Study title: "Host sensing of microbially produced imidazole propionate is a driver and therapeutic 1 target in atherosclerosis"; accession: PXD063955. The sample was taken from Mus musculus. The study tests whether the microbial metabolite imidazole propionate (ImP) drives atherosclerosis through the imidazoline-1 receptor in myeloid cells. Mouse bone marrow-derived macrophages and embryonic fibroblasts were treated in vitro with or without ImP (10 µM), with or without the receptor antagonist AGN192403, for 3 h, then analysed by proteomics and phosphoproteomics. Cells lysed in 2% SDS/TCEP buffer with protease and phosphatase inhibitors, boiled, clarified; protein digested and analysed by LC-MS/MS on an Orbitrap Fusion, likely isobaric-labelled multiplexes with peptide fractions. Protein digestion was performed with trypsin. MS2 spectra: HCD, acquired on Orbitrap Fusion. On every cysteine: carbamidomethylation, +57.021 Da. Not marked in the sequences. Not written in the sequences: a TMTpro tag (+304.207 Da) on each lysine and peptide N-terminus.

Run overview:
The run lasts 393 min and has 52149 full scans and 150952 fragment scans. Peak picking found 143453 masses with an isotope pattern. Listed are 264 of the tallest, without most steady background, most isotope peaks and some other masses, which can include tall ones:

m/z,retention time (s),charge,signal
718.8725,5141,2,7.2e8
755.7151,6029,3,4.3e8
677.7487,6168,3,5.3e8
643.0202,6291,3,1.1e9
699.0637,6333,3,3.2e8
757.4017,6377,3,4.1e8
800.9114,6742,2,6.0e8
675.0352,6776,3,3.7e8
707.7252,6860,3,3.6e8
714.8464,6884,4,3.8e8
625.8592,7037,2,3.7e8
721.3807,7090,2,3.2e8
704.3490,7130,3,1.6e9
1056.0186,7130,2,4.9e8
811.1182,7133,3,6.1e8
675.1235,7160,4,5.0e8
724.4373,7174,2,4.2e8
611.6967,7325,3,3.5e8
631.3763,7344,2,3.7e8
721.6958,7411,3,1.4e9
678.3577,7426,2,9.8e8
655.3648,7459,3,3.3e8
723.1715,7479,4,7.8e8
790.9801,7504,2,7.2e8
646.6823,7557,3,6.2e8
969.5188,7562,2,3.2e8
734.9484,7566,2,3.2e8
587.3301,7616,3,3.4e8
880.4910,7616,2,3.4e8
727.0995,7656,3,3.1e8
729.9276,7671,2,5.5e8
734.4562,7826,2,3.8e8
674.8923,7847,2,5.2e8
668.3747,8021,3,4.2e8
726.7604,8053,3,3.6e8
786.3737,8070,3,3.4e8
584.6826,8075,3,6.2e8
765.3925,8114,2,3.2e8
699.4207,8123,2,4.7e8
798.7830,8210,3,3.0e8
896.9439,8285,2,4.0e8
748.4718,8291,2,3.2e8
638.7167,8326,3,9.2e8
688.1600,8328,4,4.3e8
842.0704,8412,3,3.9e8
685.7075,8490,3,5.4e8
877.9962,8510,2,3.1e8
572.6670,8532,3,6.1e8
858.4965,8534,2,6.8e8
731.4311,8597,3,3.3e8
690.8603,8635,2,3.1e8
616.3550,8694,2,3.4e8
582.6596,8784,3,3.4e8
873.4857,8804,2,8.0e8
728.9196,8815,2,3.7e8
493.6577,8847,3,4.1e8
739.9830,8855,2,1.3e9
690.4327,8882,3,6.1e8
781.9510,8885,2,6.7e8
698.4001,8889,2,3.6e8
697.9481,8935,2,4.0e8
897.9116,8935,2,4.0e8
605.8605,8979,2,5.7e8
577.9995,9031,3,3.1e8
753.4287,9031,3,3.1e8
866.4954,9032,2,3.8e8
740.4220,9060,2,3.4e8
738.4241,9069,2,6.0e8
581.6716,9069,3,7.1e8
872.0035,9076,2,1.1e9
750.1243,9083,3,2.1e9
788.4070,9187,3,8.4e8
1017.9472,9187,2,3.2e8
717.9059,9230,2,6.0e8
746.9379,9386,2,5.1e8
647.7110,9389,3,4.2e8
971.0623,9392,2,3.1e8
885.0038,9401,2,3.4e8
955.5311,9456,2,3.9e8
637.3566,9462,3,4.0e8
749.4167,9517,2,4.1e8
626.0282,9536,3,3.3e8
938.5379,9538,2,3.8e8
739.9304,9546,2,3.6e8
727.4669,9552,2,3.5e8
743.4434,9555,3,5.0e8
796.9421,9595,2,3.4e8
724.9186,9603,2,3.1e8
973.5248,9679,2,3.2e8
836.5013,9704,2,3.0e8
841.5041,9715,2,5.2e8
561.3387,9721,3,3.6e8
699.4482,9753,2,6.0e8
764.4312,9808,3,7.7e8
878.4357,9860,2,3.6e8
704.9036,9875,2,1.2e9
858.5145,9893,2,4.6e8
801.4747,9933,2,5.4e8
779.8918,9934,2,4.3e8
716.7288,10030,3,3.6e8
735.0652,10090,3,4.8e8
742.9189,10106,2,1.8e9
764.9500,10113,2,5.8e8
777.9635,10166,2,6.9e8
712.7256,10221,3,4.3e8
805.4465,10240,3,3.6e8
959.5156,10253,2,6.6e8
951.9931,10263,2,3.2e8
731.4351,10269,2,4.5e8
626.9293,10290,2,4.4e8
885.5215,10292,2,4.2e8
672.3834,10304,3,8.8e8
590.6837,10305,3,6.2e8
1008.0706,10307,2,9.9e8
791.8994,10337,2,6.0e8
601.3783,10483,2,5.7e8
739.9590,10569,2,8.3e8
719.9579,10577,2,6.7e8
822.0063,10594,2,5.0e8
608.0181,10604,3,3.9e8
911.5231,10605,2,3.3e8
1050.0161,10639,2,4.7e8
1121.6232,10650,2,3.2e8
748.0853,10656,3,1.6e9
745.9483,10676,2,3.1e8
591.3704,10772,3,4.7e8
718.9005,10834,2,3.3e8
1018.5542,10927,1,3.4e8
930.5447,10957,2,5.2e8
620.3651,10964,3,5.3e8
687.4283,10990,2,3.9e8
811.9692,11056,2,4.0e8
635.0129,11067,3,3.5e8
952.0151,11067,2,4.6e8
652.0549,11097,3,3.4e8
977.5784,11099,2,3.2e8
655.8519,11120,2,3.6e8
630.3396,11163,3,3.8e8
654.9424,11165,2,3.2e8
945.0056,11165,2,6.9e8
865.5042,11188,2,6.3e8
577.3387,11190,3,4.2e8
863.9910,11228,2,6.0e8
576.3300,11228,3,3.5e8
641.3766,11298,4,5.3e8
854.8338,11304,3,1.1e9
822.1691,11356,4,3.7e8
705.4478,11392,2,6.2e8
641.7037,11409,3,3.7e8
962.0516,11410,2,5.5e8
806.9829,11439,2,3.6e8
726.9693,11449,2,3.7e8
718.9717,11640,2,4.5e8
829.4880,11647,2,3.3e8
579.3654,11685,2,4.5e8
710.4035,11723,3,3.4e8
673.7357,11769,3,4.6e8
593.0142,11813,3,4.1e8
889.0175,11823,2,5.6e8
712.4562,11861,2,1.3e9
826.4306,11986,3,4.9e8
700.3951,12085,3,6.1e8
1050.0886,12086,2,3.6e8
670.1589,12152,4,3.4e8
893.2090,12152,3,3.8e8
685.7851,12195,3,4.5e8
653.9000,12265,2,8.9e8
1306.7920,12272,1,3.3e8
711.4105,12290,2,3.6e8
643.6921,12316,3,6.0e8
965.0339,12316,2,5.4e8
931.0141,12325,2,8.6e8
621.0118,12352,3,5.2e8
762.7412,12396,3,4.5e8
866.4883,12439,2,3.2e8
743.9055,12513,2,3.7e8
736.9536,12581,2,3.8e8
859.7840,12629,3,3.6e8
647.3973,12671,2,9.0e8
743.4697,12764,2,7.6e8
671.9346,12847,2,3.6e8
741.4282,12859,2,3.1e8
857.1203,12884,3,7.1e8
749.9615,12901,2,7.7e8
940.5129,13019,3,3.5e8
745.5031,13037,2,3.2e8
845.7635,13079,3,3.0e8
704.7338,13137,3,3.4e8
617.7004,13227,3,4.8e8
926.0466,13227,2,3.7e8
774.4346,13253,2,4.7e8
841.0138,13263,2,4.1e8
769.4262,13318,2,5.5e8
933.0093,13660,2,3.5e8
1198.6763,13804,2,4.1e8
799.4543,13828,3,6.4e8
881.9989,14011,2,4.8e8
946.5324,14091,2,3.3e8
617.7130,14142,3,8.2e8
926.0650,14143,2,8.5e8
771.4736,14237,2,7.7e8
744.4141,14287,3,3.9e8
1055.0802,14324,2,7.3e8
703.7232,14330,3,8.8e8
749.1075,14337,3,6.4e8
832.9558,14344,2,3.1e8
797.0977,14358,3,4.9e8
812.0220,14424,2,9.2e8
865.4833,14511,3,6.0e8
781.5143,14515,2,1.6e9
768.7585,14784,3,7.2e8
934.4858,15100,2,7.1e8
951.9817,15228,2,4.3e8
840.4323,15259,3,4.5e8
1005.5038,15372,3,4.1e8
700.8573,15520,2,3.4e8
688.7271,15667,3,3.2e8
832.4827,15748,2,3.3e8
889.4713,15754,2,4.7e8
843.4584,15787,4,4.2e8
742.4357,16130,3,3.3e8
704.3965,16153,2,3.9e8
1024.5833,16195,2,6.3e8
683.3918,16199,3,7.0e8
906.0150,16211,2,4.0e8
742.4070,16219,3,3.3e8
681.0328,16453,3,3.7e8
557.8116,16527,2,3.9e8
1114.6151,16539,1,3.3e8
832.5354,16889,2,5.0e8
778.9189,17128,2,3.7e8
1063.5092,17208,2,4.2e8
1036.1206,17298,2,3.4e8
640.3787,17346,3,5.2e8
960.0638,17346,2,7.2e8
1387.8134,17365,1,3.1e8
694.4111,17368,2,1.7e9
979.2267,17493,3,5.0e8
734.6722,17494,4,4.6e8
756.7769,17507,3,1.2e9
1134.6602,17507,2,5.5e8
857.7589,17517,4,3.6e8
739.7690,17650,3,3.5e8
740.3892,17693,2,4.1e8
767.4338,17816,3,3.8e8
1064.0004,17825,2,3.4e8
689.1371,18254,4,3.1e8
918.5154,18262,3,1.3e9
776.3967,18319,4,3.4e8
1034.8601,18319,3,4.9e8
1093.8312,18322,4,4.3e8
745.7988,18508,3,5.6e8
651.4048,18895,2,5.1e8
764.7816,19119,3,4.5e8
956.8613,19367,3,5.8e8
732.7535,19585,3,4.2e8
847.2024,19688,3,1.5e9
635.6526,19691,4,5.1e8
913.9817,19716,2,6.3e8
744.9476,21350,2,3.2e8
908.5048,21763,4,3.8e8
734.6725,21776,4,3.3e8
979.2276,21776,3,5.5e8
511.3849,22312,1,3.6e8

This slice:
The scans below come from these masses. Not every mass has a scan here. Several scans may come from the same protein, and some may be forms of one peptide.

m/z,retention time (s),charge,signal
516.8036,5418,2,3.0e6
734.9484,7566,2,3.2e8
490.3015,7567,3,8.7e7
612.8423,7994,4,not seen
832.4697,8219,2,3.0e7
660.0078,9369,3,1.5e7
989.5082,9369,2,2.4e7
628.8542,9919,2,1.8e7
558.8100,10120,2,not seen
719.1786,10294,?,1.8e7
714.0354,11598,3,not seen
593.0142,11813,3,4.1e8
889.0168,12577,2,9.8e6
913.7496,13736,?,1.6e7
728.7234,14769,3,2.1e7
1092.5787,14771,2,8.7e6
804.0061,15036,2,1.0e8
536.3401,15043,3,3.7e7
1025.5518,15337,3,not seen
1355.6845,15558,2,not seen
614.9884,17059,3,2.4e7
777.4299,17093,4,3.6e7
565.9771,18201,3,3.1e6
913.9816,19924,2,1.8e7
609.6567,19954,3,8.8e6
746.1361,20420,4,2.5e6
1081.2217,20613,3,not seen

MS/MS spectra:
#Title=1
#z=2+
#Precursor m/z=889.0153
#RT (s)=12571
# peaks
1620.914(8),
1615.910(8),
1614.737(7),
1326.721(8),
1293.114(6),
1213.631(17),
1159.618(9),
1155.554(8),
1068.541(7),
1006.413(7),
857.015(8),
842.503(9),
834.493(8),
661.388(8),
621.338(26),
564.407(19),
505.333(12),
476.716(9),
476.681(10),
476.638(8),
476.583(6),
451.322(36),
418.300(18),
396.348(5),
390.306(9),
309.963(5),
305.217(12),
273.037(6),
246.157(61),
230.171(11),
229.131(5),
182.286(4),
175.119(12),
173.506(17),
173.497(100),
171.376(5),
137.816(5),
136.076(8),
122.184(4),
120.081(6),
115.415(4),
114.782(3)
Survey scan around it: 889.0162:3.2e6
Annotated peaks:
  451.322 y1+ +K
  564.407 y2+ +L
  842.503 y4+ +YD
  1159.618 y7+ +SET
  418.300 b1+ +L
  505.333 b2+ +S
  834.493 b5+ +ISE
  1213.631 b8+ +TYD
  1326.721 b9+ +L
  390.306 a1+
  136.076 imm(Y)
  305.217 whole tag
Top hit: LSISETYDLK
Assignment confidence: 99%
Protein: Alpha-1-antiproteinase (SERPINA1, P34955, Bos taurus), a common contaminant

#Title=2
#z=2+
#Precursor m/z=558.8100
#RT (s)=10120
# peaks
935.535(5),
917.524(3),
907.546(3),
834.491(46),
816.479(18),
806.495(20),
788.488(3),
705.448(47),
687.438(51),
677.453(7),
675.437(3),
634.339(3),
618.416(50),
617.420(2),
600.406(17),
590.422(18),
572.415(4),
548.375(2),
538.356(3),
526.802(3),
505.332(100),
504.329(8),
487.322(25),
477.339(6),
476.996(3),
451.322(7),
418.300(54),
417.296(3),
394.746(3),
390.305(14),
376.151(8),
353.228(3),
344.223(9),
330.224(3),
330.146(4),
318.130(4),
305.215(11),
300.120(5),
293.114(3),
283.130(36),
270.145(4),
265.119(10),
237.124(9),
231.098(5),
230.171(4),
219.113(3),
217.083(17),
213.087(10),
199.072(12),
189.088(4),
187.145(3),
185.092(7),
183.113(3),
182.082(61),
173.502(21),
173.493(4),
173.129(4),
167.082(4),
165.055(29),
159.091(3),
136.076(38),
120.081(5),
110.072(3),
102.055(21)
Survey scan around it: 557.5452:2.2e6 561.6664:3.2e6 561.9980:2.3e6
Against scan 1, the neutral mass is about 660.41 Da lighter. Recurring here: that scan's b1+, b2+ and b5+.
Annotated peaks:
  182.082 y1+ +Y
  283.130 y2+ +T
  418.300 b1+ +L
  505.332 b2+ +S
  618.416 b3+ +I
  705.448 b4+ +S
  834.491 b5+ +E
  935.535 b6+ +T
  265.119 y2-H2O+
  487.322 b2-H2O+
  600.406 b3-H2O+
  687.438 b4-H2O+
  816.479 b5-H2O+
  917.524 b6-H2O+
  390.305 a1+
  477.339 a2+
  590.422 a3+
  677.453 a4+
  806.495 a5+
  907.546 a6+
  189.088 internal-SE-CO
  199.072 internal-SE-H2O
  213.087 internal-ET-H2O
  217.083 internal-SE
  231.098 internal-ET
  300.120 internal-SET-H2O
  318.130 internal-SET
  102.055 imm(E)
  136.076 imm(Y)
  305.215 whole tag
Top hit: LSISETY
Assignment confidence: 99%
Protein: Alpha-1-antiproteinase (SERPINA1, P34955, Bos taurus), a common contaminant

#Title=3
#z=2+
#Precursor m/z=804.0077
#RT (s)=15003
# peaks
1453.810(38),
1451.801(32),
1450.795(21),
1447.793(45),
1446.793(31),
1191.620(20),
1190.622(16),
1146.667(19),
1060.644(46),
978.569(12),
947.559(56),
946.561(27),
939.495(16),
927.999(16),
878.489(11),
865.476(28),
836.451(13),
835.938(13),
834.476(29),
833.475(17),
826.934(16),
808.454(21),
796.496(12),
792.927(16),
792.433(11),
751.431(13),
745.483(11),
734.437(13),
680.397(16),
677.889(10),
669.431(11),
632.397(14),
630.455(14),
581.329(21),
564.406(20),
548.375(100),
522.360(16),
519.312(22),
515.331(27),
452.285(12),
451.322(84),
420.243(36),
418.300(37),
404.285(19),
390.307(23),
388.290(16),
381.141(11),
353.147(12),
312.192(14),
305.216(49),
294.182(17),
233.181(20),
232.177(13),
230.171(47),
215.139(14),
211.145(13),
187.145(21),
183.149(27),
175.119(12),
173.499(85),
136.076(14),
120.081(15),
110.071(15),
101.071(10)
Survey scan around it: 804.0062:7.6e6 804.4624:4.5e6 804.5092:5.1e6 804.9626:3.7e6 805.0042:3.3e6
Annotated peaks:
  451.322 y1+ +K
  548.375 y2+ +P
  420.243 b1+ +D
  519.312 b2+ +V
  632.397 b3+ +L
  833.475 b5+ +SN
  946.561 b6+ +L
  305.216 whole tag
Top hit: DVLSNLIPK
Assignment confidence: 99%
Protein: Citrate synthase, mitochondrial (Cs, Q9CZU6)
Looks chimeric with: IGFEGMFAK, 2+, precursor 804.47. Ions: y2+ 522.360, y3+ 669.431, b4+ 751.431, b5+ 808.454, b6+ 939.495, y8+ 1190.622

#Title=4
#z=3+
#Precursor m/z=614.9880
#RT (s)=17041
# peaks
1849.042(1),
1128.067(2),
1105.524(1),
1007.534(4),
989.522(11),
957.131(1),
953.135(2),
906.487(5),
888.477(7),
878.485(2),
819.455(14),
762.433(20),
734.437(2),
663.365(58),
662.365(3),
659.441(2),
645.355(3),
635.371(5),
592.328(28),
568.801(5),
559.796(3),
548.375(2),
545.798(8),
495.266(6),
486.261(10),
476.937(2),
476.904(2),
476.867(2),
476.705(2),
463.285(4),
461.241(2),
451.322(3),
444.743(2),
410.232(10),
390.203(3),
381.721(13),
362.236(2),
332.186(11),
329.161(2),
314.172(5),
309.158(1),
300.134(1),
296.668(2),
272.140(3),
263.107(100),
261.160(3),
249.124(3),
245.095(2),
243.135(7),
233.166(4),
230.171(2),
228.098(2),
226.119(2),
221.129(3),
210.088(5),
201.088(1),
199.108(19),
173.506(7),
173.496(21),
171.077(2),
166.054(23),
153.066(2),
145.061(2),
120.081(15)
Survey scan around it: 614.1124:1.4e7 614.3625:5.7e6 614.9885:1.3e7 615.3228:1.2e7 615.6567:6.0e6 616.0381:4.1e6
Annotated peaks:
  166.054 y1+ +M[+15.9949]
  263.107 y2+ +P
  362.236 b1+ +G
  463.285 b2+ +T
  592.328 b3+ +E
  663.365 b4+ +A
  762.433 b5+ +V
  819.455 b6+ +G
  906.487 b7+ +S
  1007.534 b8+ +T
  199.108 y2-CH4SO+
  245.095 y2-H2O+
  645.355 b4-H2O+
  888.477 b7-H2O+
  989.522 b8-H2O+
  635.371 a4+
  734.437 a5+
  145.061 internal-GS
  201.088 internal-EA
  221.129 internal-TF-CO
  233.166 internal-FL-CO
  243.135 internal-LE
  249.124 internal-TF
  261.160 internal-FL
  314.172 internal-LEA
  390.203 internal-FLE
  461.241 internal-FLEA
  120.081 imm(F)
Top hit: GTEAVGSTFLEAIPM[+15.9949]
Assignment confidence: 98%
Protein: Alpha-1-antiproteinase (SERPINA1, P34955, Bos taurus), a common contaminant

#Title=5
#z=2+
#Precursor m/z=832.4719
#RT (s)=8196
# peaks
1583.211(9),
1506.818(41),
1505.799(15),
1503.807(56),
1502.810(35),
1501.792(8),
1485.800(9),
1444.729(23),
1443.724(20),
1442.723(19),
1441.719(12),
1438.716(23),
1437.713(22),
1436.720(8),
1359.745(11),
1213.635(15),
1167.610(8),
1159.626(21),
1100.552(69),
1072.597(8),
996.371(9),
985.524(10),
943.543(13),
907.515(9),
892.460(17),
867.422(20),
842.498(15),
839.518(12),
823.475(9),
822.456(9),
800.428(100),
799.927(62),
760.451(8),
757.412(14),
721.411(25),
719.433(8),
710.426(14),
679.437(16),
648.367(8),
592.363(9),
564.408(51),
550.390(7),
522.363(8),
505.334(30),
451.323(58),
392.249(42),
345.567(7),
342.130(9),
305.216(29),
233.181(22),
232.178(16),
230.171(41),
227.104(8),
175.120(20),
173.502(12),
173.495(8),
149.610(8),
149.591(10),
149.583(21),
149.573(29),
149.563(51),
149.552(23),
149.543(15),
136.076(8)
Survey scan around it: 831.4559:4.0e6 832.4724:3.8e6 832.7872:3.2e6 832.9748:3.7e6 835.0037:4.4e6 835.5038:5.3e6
Against scan 1, the neutral mass is about 113.09 Da lighter. Recurring here: that scan's y1+, y2+, y4+ and y7+. Moved by the same mass: scan 1's b2+ to 392.249 (b1+ here), b5+ to 721.411 (b4+ here), b8+ to 1100.552 (b7+ here), b9+ to 1213.635 (b8+ here).
Annotated peaks:
  451.323 y1+ +K
  564.408 y2+ +L
  679.437 y3+ +D
  842.498 y4+ +Y
  943.543 y5+ +T
  1072.597 y6+ +E
  1159.626 y7+ +S
  392.249 b1+ +S
  505.334 b2+ +I
  592.363 b3+ +S
  721.411 b4+ +E
  822.456 b5+ +T
  985.524 b6+ +Y
  1100.552 b7+ +D
  1213.635 b8+ +L
  823.475 prec-H2O++
  136.076 imm(Y)
  305.216 whole tag
Top hit: SISETYDLK
Assignment confidence: 99%
Protein: Alpha-1-antiproteinase (SERPINA1, P34955, Bos taurus), a common contaminant

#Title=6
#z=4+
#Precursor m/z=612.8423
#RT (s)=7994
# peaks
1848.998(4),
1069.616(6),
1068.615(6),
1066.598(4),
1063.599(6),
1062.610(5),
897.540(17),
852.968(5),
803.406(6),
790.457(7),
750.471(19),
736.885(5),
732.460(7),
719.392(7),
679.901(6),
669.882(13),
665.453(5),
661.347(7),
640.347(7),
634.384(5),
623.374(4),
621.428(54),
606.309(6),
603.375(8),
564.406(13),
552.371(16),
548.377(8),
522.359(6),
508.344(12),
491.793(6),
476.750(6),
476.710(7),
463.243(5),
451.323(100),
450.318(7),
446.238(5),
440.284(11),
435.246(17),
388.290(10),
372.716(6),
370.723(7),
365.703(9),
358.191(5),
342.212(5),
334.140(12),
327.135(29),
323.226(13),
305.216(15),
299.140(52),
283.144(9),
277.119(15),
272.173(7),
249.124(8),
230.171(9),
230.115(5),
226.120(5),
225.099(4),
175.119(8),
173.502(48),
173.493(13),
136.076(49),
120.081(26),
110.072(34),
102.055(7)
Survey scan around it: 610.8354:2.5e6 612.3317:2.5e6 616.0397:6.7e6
Annotated peaks:
  175.119 y1+ +R
  446.238 y4+ +PSS
  365.703 y6++ +QR
  669.882 y12++
  790.457 y14++ +LQ
  603.375 b4+
  370.723 b5++ +H
  435.246 b6++ +E
  491.793 b7++ +L
  102.055 imm(E)
  110.072 imm(H)
  305.216 whole tag
Top hit: VAAGHELQPLAIVDQRPSSR
Assignment confidence: 55%
Protein: Gap junction alpha-1 protein (Gja1, P23242), if the peptide is right

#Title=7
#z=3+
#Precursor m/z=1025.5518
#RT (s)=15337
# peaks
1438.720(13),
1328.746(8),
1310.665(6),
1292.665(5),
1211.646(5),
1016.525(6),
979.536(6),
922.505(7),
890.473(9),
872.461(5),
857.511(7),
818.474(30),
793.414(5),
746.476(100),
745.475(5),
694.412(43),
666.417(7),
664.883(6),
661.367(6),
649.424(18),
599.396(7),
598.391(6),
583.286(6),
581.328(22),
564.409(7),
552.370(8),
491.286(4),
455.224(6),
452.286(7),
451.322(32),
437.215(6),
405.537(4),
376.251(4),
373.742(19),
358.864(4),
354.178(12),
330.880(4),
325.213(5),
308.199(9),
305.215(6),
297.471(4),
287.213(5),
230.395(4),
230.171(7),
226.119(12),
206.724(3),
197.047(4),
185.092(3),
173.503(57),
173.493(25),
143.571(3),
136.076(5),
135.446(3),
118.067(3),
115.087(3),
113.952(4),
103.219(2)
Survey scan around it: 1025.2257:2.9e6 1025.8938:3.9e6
Annotated peaks: no assignments
Top hit: no peptide assigned
Several fragments fit a peptide of similar m/z: FELPMGTTEQPPLPQQTQPPTK, 3+, precursor 1025.22. Ions: y1+ 451.322, y2+ 552.370, b2+ 581.328, y3+ 649.424, b3+ 694.412, y4+ 746.476, b5+ 922.505, b9+ 1310.665, y9+ 1328.746, b10+ 1438.720

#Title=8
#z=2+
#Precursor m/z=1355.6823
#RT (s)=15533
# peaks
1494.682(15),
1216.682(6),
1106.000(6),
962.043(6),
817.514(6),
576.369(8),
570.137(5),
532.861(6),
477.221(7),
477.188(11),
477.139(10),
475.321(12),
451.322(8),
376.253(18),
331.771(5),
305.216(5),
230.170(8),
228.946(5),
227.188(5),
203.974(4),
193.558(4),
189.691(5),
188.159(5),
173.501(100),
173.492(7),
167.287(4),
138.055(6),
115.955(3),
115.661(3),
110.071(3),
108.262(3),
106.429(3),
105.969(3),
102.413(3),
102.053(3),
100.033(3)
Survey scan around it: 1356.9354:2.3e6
Annotated peaks:
  1494.682 y13+
  376.253 b1+ +A
  475.321 b2+ +V
  576.369 b3+ +T
  817.514 b5+ +LQ
  1216.682 b9+
  305.216 whole tag
Top hit: AVTLQGNLDPCALYASEEEIGR
Assignment confidence: 60%
Protein: Uroporphyrinogen decarboxylase (Urod, P70697), if the peptide is right

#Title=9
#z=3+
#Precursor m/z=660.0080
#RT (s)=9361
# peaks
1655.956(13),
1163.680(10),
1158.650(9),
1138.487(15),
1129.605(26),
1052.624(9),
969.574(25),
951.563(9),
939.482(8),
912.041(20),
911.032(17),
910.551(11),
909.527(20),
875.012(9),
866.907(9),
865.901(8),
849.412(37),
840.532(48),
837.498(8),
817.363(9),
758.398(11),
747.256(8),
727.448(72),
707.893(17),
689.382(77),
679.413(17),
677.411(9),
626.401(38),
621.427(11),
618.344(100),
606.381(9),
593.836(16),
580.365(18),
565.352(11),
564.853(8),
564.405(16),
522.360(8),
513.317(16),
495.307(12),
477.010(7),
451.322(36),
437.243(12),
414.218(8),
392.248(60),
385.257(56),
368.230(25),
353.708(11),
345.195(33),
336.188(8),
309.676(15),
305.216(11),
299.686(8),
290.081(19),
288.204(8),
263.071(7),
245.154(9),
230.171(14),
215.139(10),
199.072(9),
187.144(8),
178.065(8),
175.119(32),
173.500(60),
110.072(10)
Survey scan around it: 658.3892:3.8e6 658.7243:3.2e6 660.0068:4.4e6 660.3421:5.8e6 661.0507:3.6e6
Annotated peaks:
  175.119 y1+ +R
  288.204 y2+ +L
  385.257 y3+ +P
  513.317 y4+ +Q
  626.401 y5+ +L
  727.448 y6+ +T
  840.532 y7+ +L
  969.574 y8+ +E
  1129.605 y9+ +C
  392.248 b1+ +S
  618.344 b3+ +PE
  689.382 b4+ +A
  849.412 b5+ +C
  1138.487 b7+ +CE
  368.230 y3-NH3+
  495.307 y4-H2O+
  951.563 y8-H2O+
  187.144 internal-LT-CO
  215.139 internal-LT
  290.081 internal-CE
  305.216 whole tag
Top hit: SPEACCELTLQPLR
Assignment confidence: 99%
Protein: Uroporphyrinogen decarboxylase (Urod, P70697)

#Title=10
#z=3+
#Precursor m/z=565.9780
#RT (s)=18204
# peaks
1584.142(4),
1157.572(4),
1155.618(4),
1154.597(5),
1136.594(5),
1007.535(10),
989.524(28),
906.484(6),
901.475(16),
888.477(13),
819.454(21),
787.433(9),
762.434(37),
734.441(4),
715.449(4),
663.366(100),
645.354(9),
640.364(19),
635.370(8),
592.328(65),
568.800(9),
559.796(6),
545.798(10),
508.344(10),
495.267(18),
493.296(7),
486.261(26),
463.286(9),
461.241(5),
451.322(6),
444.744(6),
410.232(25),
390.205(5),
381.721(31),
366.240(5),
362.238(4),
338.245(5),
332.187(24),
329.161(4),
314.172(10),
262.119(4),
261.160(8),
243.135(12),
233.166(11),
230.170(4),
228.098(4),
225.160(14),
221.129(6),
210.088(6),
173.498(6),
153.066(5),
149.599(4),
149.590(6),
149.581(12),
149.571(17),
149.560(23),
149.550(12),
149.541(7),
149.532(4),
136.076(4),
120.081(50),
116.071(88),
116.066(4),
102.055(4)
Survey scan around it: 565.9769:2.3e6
Relative to scan 4, the neutral mass is about 147.03 Da lighter. Recurring here: that scan's b1+, b2+, b3+, b4+, b5+, b6+, b7+ and b8+.
Annotated peaks:
  116.071 y1+ +P
  362.238 b1+ +G
  463.286 b2+ +T
  592.328 b3+ +E
  663.366 b4+ +A
  762.434 b5+ +V
  819.454 b6+ +G
  906.484 b7+ +S
  1007.535 b8+ +T
  1154.597 b9+ +F
  645.354 b4-H2O+
  888.477 b7-H2O+
  989.524 b8-H2O+
  1136.594 b9-H2O+
  635.370 a4+
  734.441 a5+
  233.166 internal-FL-CO
  243.135 internal-LE
  261.160 internal-FL
  314.172 internal-LEA
  390.205 internal-FLE
  461.241 internal-FLEA
  102.055 imm(E)
  120.081 imm(F)
Top hit: GTEAVGSTFLEAIP
Assignment confidence: 99%
Protein: Alpha-1-antiproteinase (SERPINA1, P34955, Bos taurus), a common contaminant

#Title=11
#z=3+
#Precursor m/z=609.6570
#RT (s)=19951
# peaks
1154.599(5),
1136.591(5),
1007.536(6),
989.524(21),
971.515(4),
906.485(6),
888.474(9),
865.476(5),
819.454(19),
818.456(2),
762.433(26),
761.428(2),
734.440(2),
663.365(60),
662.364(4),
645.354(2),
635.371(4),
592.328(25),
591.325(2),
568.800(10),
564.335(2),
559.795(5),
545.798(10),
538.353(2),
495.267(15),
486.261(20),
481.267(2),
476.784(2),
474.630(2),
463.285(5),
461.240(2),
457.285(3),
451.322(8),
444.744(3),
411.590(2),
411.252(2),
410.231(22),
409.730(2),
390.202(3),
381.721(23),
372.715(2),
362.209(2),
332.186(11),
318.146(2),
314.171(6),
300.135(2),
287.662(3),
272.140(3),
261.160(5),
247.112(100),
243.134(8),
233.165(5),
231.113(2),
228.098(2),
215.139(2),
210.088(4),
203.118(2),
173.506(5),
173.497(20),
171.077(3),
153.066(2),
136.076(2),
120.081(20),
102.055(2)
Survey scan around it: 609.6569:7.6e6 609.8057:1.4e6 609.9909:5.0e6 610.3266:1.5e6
Relative to scan 4, this peptide measures about 15.99 Da lighter. Recurring here: that scan's b2+, b3+, b4+, b5+, b6+, b7+ and b8+. Shifted by that mass: that scan's y2+ to 247.112.
Annotated peaks:
  247.112 y2+ +PM
  463.285 b2+ +GT
  592.328 b3+ +E
  663.365 b4+ +A
  762.433 b5+ +V
  819.454 b6+ +G
  906.485 b7+ +S
  1007.536 b8+ +T
  1154.599 b9+ +F
  645.354 b4-H2O+
  888.474 b7-H2O+
  989.524 b8-H2O+
  1136.591 b9-H2O+
  564.335 a3+
  635.371 a4+
  734.440 a5+
  215.139 internal-LE-CO
  233.165 internal-FL-CO
  243.134 internal-LE
  261.160 internal-FL
  314.171 internal-LEA
  362.209 internal-TFL
  390.202 internal-FLE
  461.240 internal-FLEA
  102.055 imm(E)
  120.081 imm(F)
Top hit: GTEAVGSTFLEAIPM
Assignment confidence: 99%
Protein: Alpha-1-antiproteinase (SERPINA1, P34955, Bos taurus), a common contaminant

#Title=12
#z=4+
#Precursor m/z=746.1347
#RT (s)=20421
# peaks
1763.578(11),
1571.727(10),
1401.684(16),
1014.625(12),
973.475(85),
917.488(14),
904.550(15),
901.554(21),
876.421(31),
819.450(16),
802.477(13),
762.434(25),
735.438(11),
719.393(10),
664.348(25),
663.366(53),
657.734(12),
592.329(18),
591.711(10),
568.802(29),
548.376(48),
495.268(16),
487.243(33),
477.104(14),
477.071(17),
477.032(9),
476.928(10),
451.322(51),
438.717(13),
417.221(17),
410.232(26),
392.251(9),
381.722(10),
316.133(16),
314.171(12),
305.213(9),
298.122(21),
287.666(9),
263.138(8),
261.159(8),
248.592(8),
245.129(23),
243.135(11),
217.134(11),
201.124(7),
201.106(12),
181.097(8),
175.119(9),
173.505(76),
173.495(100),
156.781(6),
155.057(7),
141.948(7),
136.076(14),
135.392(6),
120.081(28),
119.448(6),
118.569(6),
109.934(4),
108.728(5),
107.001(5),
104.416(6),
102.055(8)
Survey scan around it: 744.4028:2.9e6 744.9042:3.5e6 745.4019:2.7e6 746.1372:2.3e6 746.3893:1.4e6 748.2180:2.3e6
Compared with scan 11, this peptide measures about 1154.56 Da heavier. Recurring here: scan 11's b3+, b4+, b5+ and b6+. Shifted by that mass: scan 11's y2+ to 1401.684 (y12+ here).
Annotated peaks:
  175.119 y1+ +R
  664.348 y5+
  876.421 y7+ +PD
  438.717 y7++
  973.475 y8+ +P
  487.243 y8++
  1401.684 y12+
  592.329 b3+ +GTE
  663.366 b4+ +A
  762.434 b5+ +V
  819.450 b6+ +G
  298.122 internal-PMS-H2O
  314.171 internal-LEA
  316.133 internal-PMS
  102.055 imm(E)
  120.081 imm(F)
  305.213 whole tag
Top hit: GTEAVGSTFLEAIPMSLPPDVEFNR
Assignment confidence: 90%
Protein: Alpha-1-antiproteinase (SERPINA1, P34955, Bos taurus), a common contaminant

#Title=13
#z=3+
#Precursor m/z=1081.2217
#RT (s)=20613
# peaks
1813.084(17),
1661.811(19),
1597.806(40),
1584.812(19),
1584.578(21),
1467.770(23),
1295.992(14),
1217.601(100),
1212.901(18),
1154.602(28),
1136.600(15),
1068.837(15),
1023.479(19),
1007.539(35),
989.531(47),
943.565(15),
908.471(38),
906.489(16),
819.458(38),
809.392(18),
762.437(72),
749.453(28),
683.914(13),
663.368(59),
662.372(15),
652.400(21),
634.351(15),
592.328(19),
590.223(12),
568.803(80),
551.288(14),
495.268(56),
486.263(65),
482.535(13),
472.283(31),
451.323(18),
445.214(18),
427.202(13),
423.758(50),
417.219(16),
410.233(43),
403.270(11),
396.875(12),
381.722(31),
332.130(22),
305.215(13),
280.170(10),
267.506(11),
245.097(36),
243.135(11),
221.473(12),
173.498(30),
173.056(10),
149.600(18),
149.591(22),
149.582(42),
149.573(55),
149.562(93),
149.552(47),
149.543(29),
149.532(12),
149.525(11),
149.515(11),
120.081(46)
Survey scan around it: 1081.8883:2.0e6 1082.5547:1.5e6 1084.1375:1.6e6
Relative to scan 4, this peptide measures about 1398.70 Da heavier. Shared peaks include scan 4's b3+, b4+, b5+, b6+, b7+ and b8+. Shifted by that mass: that scan's y2+ to 1661.811 (y14+ here).
Annotated peaks:
  809.392 y6+
  908.471 y7+ +V
  1217.601 y10+ +PPD
  1661.811 y14+
  592.328 b3+ +GTE
  663.368 b4+ +A
  762.437 b5+ +V
  819.458 b6+ +G
  906.489 b7+ +S
  1007.539 b8+ +T
  1154.602 b9+ +F
  1467.770 b12+ +LEA
  1597.806 y14-CH4SO+
  989.531 b8-H2O+
  1136.600 b9-H2O+
  332.130 internal-PM[+15.9949]S
  445.214 internal-IPM[+15.9949]S
  120.081 imm(F)
  305.215 whole tag
Top hit: GTEAVGSTFLEAIPM[+15.9949]SLPPDVEFNRPF
Assignment confidence: 90%
Alternatives: GTEAVGSTFLEAIP[+15.9949]MSLPPDVEFNRPF (prob. 5%)
Localization is not certain.
Protein: Alpha-1-antiproteinase (SERPINA1, P34955, Bos taurus), a common contaminant

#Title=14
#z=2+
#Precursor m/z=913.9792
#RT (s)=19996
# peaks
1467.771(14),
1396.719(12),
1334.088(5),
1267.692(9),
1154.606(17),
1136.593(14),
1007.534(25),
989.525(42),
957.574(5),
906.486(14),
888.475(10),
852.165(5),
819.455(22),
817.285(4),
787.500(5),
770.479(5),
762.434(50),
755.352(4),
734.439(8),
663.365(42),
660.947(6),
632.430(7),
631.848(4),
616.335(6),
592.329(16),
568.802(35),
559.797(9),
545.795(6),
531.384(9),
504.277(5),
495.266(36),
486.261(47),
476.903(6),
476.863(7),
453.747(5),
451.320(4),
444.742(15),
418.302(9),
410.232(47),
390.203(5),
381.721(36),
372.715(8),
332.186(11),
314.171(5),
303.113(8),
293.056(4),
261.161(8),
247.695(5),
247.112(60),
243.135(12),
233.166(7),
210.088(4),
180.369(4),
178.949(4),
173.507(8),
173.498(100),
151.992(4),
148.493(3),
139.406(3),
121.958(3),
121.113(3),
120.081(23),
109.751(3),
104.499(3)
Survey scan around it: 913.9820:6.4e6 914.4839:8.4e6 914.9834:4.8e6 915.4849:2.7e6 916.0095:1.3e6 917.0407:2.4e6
The same neutral mass as scan 11, in a different charge state. Shared peaks include scan 11's b3+, b4+, b5+, b6+, b7+, b8+, b9+ and y2+.
Annotated peaks:
  247.112 y2+ +PM
  592.329 b3+ +GTE
  663.365 b4+ +A
  762.434 b5+ +V
  819.455 b6+ +G
  906.486 b7+ +S
  1007.534 b8+ +T
  1154.606 b9+ +F
  1267.692 b10+ +L
  1396.719 b11+ +E
  1467.771 b12+ +A
  888.475 b7-H2O+
  989.525 b8-H2O+
  1136.593 b9-H2O+
  734.439 a5+
  314.171 internal-LEA
  390.203 internal-FLE
  120.081 imm(F)
Top hit: GTEAVGSTFLEAIPM
Assignment confidence: 99%
Protein: Alpha-1-antiproteinase (SERPINA1, P34955, Bos taurus), a common contaminant

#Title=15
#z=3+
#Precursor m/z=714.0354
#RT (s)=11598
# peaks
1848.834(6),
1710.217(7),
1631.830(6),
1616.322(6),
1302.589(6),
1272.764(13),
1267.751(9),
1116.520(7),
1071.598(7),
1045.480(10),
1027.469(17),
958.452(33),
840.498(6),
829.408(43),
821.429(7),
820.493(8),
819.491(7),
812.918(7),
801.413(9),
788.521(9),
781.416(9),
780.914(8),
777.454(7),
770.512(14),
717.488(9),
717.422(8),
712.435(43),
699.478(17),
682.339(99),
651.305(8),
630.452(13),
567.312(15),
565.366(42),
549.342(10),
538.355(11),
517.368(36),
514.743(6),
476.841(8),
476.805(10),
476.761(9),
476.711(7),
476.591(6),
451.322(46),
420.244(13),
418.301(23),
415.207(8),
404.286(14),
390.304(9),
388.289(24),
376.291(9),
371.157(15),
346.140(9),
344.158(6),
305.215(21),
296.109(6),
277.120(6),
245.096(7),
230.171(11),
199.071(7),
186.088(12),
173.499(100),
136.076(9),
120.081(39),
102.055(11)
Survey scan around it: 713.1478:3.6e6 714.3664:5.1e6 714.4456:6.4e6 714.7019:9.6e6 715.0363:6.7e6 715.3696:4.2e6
Annotated peaks: no assignments
Top hit: no confident match
Several fragments fit a peptide of similar m/z: DFDFESANAQFNK, 3+, precursor 714.37. Ions: y1+ 451.322, y2+ 565.366, b2+ 567.312, b3+ 682.339, y3+ 712.435, b4+ 829.408, b5+ 958.452, b6+ 1045.480, b7+ 1116.520

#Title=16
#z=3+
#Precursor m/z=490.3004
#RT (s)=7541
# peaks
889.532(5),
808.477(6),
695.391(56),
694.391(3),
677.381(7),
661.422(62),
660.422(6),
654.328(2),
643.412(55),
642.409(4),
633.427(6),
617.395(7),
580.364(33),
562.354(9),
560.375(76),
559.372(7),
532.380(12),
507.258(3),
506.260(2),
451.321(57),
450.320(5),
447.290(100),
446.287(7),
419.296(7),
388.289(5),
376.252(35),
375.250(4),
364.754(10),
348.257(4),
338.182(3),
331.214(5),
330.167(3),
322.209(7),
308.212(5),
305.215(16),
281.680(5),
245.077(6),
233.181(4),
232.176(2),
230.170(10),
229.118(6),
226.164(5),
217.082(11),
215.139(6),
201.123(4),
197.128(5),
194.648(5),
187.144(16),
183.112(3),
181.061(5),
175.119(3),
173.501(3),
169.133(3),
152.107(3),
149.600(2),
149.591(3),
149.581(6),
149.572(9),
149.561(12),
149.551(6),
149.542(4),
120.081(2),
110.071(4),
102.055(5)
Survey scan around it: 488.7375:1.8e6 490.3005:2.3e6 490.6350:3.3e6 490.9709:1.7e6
Annotated peaks:
  451.321 y1+ +K
  226.164 y1++
  580.364 y2+ +E
  695.391 y3+ +D
  808.477 y4+ +I
  376.252 b1+ +A
  447.290 b2+ +A
  560.375 b3+ +L
  661.422 b4+ +T
  889.532 b6+ +ID
  562.354 y2-H2O+
  281.680 y2-H2O++
  677.381 y3-H2O+
  643.412 b4-H2O+
  348.257 a1+
  419.296 a2+
  532.380 a3+
  633.427 a4+
  187.144 internal-LT-CO
  197.128 internal-LT-H2O
  201.123 internal-ID-CO
  215.139 internal-LT
  217.082 internal-DE-CO
  229.118 internal-ID
  245.077 internal-DE
  330.167 internal-TID
  102.055 imm(E)
  305.215 whole tag
Top hit: AALTIDEK
Assignment confidence: 99%
Protein: Alpha-1-antiproteinase (SERPINA1, P34955, Bos taurus), a common contaminant

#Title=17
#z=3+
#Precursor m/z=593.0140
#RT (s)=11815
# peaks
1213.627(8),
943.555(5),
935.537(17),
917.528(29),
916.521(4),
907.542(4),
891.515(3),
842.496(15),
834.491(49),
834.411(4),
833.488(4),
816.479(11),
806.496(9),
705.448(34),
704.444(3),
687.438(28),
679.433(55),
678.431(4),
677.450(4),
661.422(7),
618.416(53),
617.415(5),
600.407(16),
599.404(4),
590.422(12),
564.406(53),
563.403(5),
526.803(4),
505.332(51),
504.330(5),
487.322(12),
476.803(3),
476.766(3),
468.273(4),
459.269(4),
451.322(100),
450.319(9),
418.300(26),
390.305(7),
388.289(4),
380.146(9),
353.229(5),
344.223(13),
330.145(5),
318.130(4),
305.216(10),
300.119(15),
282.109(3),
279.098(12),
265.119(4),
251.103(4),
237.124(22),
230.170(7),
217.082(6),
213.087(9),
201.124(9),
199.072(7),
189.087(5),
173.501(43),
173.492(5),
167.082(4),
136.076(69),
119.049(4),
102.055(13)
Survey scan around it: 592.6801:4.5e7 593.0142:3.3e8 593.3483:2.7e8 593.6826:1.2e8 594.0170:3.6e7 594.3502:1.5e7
Same neutral mass as scan 1, at another charge, but 13 min earlier. The peaks in common include that scan's b1+, b2+, b5+, b8+, y1+, y2+ and y4+.
Annotated peaks:
  451.322 y1+ +K
  564.406 y2+ +L
  679.433 y3+ +D
  842.496 y4+ +Y
  418.300 b1+ +L
  505.332 b2+ +S
  618.416 b3+ +I
  705.448 b4+ +S
  834.491 b5+ +E
  935.537 b6+ +T
  1213.627 b8+ +YD
  661.422 y3-H2O+
  487.322 b2-H2O+
  600.407 b3-H2O+
  687.438 b4-H2O+
  816.479 b5-H2O+
  917.528 b6-H2O+
  390.305 a1+
  590.422 a3+
  677.450 a4+
  806.496 a5+
  907.542 a6+
  189.087 internal-SE-CO
  199.072 internal-SE-H2O
  201.124 internal-SI
  217.082 internal-SE
  237.124 internal-TY-CO
  251.103 internal-YD-CO
  265.119 internal-TY
  279.098 internal-YD
  300.119 internal-SET-H2O
  318.130 internal-SET
  380.146 internal-TYD
  102.055 imm(E)
  136.076 imm(Y)
  305.216 whole tag
Top hit: LSISETYDLK
Assignment confidence: 99%
Protein: Alpha-1-antiproteinase (SERPINA1, P34955, Bos taurus), a common contaminant

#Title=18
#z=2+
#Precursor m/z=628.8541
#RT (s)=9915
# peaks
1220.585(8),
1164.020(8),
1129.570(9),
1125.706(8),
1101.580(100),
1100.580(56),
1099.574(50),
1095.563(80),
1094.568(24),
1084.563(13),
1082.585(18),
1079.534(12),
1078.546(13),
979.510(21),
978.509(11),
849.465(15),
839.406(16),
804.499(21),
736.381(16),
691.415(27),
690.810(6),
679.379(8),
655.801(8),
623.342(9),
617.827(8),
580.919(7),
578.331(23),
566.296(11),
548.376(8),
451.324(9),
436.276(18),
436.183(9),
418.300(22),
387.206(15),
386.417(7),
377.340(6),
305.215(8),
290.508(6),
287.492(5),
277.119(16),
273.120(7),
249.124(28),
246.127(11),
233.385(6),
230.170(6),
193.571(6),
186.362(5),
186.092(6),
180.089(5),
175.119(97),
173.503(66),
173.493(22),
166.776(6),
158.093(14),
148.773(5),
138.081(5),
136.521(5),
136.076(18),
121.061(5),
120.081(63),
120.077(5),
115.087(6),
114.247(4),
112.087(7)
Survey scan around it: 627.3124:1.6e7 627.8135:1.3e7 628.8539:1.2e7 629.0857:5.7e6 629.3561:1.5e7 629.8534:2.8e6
Annotated peaks:
  175.119 y1+ +R
  566.296 y4+ +LYD
  679.379 y5+ +I
  839.406 y6+ +C
  418.300 b1+ +L
  578.331 b2+ +C
  691.415 b3+ +I
  804.499 b4+ +L
  1082.585 b6+ +YD
  158.093 y1-NH3+
  273.120 y2-NH3+
  436.183 y3-NH3+
  387.206 internal-CIL
  112.087 imm(R-NH3)
  136.076 imm(Y)
  305.215 whole tag
Top hit: LCILYDR
Assignment confidence: 98%
Protein: Alpha-1-antiproteinase (SERPINA1, P34955, Bos taurus), a common contaminant

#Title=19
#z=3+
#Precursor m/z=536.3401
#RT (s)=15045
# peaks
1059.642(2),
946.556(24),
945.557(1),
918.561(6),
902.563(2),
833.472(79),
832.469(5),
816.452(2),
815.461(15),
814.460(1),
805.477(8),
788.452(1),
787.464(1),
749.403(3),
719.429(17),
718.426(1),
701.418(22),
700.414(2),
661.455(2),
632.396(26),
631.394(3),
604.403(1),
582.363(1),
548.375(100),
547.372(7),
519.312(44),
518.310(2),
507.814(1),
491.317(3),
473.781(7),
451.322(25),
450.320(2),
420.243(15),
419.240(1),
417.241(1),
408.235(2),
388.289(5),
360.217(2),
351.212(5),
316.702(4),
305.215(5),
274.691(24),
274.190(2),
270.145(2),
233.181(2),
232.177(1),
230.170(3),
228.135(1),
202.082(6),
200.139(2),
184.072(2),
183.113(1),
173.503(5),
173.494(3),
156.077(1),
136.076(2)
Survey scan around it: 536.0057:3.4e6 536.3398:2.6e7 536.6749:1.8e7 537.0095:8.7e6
The same neutral mass as scan 3, at another charge. Recurring here: scan 3's b1+, b2+, b3+, b5+, b6+, y1+ and y2+.
Annotated peaks:
  451.322 y1+ +K
  548.375 y2+ +P
  274.691 y2++
  661.455 y3+ +I
  420.243 b1+ +D
  519.312 b2+ +V
  632.396 b3+ +L
  719.429 b4+ +S
  833.472 b5+ +N
  946.556 b6+ +L
  1059.642 b7+ +I
  701.418 b4-H2O+
  815.461 b5-H2O+
  816.452 b5-NH3+
  491.317 a2+
  604.403 a3+
  805.477 a5+
  918.561 a6+
  184.072 internal-SN-H2O
  200.139 internal-NL-CO
  202.082 internal-SN
  228.135 internal-NL
  305.215 whole tag
Top hit: DVLSNLIPK
Assignment confidence: 99%
Protein: Citrate synthase, mitochondrial (Cs, Q9CZU6)

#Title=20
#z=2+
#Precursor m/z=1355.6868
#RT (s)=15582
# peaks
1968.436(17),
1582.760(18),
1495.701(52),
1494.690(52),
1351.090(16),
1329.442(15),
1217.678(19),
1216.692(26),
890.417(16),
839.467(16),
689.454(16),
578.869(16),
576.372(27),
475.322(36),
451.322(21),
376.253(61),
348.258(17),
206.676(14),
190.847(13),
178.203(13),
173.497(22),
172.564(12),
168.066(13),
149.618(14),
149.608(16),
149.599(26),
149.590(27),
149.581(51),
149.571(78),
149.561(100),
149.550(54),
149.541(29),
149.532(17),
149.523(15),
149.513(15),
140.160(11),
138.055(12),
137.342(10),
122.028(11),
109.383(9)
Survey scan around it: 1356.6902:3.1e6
Annotated peaks:
  890.417 y8+
  1494.690 y13+
  376.253 b1+ +A
  475.322 b2+ +V
  576.372 b3+ +T
  689.454 b4+ +L
  1216.692 b9+
  348.258 a1+
  1495.701 y13+ iso1
Top hit: AVTLQGNLDPCALYASEEEIGR
Assignment confidence: 90%
Protein: Uroporphyrinogen decarboxylase (Urod, P70697)

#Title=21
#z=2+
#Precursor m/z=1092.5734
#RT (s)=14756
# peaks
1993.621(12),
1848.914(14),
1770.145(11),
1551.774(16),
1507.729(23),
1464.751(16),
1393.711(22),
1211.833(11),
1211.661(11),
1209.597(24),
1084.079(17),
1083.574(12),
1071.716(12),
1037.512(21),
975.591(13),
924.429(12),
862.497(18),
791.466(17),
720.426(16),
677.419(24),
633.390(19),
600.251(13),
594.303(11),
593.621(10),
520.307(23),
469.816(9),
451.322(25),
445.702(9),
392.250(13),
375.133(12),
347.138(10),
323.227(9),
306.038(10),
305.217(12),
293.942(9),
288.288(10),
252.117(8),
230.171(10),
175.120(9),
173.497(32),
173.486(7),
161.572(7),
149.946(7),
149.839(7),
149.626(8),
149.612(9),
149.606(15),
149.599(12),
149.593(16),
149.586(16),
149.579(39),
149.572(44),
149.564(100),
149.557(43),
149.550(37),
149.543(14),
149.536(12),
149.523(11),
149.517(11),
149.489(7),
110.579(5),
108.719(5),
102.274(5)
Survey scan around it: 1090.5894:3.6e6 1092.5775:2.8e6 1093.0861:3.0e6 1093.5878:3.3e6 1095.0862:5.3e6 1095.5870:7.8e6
Annotated peaks:
  175.120 y1+ +R
  594.303 y5+
  924.429 y8+ +NSE
  1037.512 y9+ +L
  1209.597 y11+ +TA
  1393.711 y13+ +AI
  1464.751 y14+ +A
  1551.774 y15+ +S
  392.250 b1+ +S
  520.307 b2+ +Q
  633.390 b3+ +L
  720.426 b4+ +S
  791.466 b5+ +A
  862.497 b6+ +A
  975.591 b7+ +I
  1083.574 prec-H2O++
  1084.079 prec-NH3++
  305.217 whole tag
Top hit: SQLSAAITALNSESNFAR
Assignment confidence: 90%
Protein: Citrate synthase, mitochondrial (Cs, Q9CZU6)

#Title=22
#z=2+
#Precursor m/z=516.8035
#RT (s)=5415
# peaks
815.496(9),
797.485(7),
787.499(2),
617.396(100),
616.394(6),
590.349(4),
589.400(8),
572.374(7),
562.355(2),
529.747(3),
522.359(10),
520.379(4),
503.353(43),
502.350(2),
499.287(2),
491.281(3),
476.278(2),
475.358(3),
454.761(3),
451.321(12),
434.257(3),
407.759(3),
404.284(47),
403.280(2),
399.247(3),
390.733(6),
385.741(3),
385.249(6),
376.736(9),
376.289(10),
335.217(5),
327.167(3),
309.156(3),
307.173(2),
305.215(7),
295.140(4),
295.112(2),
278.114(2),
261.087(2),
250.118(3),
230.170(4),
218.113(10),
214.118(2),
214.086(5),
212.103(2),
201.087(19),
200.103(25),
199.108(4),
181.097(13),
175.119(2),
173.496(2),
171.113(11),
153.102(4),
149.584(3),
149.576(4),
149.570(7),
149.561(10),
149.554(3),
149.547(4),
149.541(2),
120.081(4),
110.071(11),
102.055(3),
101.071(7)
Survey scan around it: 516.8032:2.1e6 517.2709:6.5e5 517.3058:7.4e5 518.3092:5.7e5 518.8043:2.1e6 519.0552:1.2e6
Annotated peaks:
  218.113 y2+ +QA
  404.284 b1+ +V
  503.353 b2+ +V
  617.396 b3+ +N
  815.496 b5+ +PT
  200.103 y2-H2O+
  201.087 y2-NH3+
  797.485 b5-H2O+
  376.289 a1+
  475.358 a2+
  589.400 a3+
  787.499 a5+
  171.113 internal-PT-CO
  181.097 internal-PT-H2O
  199.108 internal-PT
  212.103 internal-NP
  214.118 internal-VN
  309.156 internal-PTQ-H2O
  327.167 internal-PTQ
  101.071 imm(Q)
  305.215 whole tag
Top hit: VVNPTQA
Assignment confidence: 90%
Protein: Alpha-1-antiproteinase (SERPINA1, P34955, Bos taurus), a common contaminant

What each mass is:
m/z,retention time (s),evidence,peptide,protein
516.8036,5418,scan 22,VVNPTQA,"SERPINA1 of Bos taurus, a contaminant"
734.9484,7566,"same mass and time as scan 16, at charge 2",AALTIDEK,"SERPINA1 of Bos taurus, a contaminant"
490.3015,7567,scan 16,AALTIDEK,"SERPINA1 of Bos taurus, a contaminant"
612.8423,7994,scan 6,VAAGHELQPLAIVDQRPSSR (uncertain),"Gja1, if the peptide is right"
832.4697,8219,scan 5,SISETYDLK,"SERPINA1 of Bos taurus, a contaminant"
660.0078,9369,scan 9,SPEACCELTLQPLR,Urod
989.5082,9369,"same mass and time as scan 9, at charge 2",SPEACCELTLQPLR,Urod
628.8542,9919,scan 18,LCILYDR,"SERPINA1 of Bos taurus, a contaminant"
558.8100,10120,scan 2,LSISETY,"SERPINA1 of Bos taurus, a contaminant"
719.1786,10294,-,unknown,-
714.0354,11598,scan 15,unknown,-
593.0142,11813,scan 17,LSISETYDLK,"SERPINA1 of Bos taurus, a contaminant"
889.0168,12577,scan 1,LSISETYDLK,"SERPINA1 of Bos taurus, a contaminant"
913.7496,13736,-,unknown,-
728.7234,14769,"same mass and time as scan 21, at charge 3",SQLSAAITALNSESNFAR,Cs
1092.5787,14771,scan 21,SQLSAAITALNSESNFAR,Cs
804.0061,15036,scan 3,DVLSNLIPK,Cs
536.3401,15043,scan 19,DVLSNLIPK,Cs
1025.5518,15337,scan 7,unknown,-
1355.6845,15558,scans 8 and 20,AVTLQGNLDPCALYASEEEIGR,Urod
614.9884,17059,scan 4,GTEAVGSTFLEAIPM[+15.9949],"SERPINA1 of Bos taurus, a contaminant"
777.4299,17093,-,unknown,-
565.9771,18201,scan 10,GTEAVGSTFLEAIP,"SERPINA1 of Bos taurus, a contaminant"
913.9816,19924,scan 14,GTEAVGSTFLEAIPM,"SERPINA1 of Bos taurus, a contaminant"
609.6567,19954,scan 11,GTEAVGSTFLEAIPM,"SERPINA1 of Bos taurus, a contaminant"
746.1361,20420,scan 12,GTEAVGSTFLEAIPMSLPPDVEFNR,"SERPINA1 of Bos taurus, a contaminant"
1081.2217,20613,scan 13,GTEAVGSTFLEAIPM[+15.9949]SLPPDVEFNRPF (site uncertain),"SERPINA1 of Bos taurus, a contaminant"

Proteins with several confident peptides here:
- Scans 1, 2, 4, 5, 10, 11, 12, 13, 14, 16, 17, 18 and 22: 10 peptides of Alpha-1-antiproteinase (SERPINA1, P34955, Bos taurus), a common contaminant. These scans cover residues 313-322, 358-399 and 410-416 of its 416 residues.
- Scans 3, 19 and 21: 2 peptides of Citrate synthase, mitochondrial (Cs, Q9CZU6). These scans cover residues 35-43 and 166-183 of its 464 residues.
- Scans 9 and 20: 2 peptides of Uroporphyrinogen decarboxylase (Urod, P70697). These scans cover residues 61-74 and 298-319 of its 367 residues. Scan 8 may belong here too.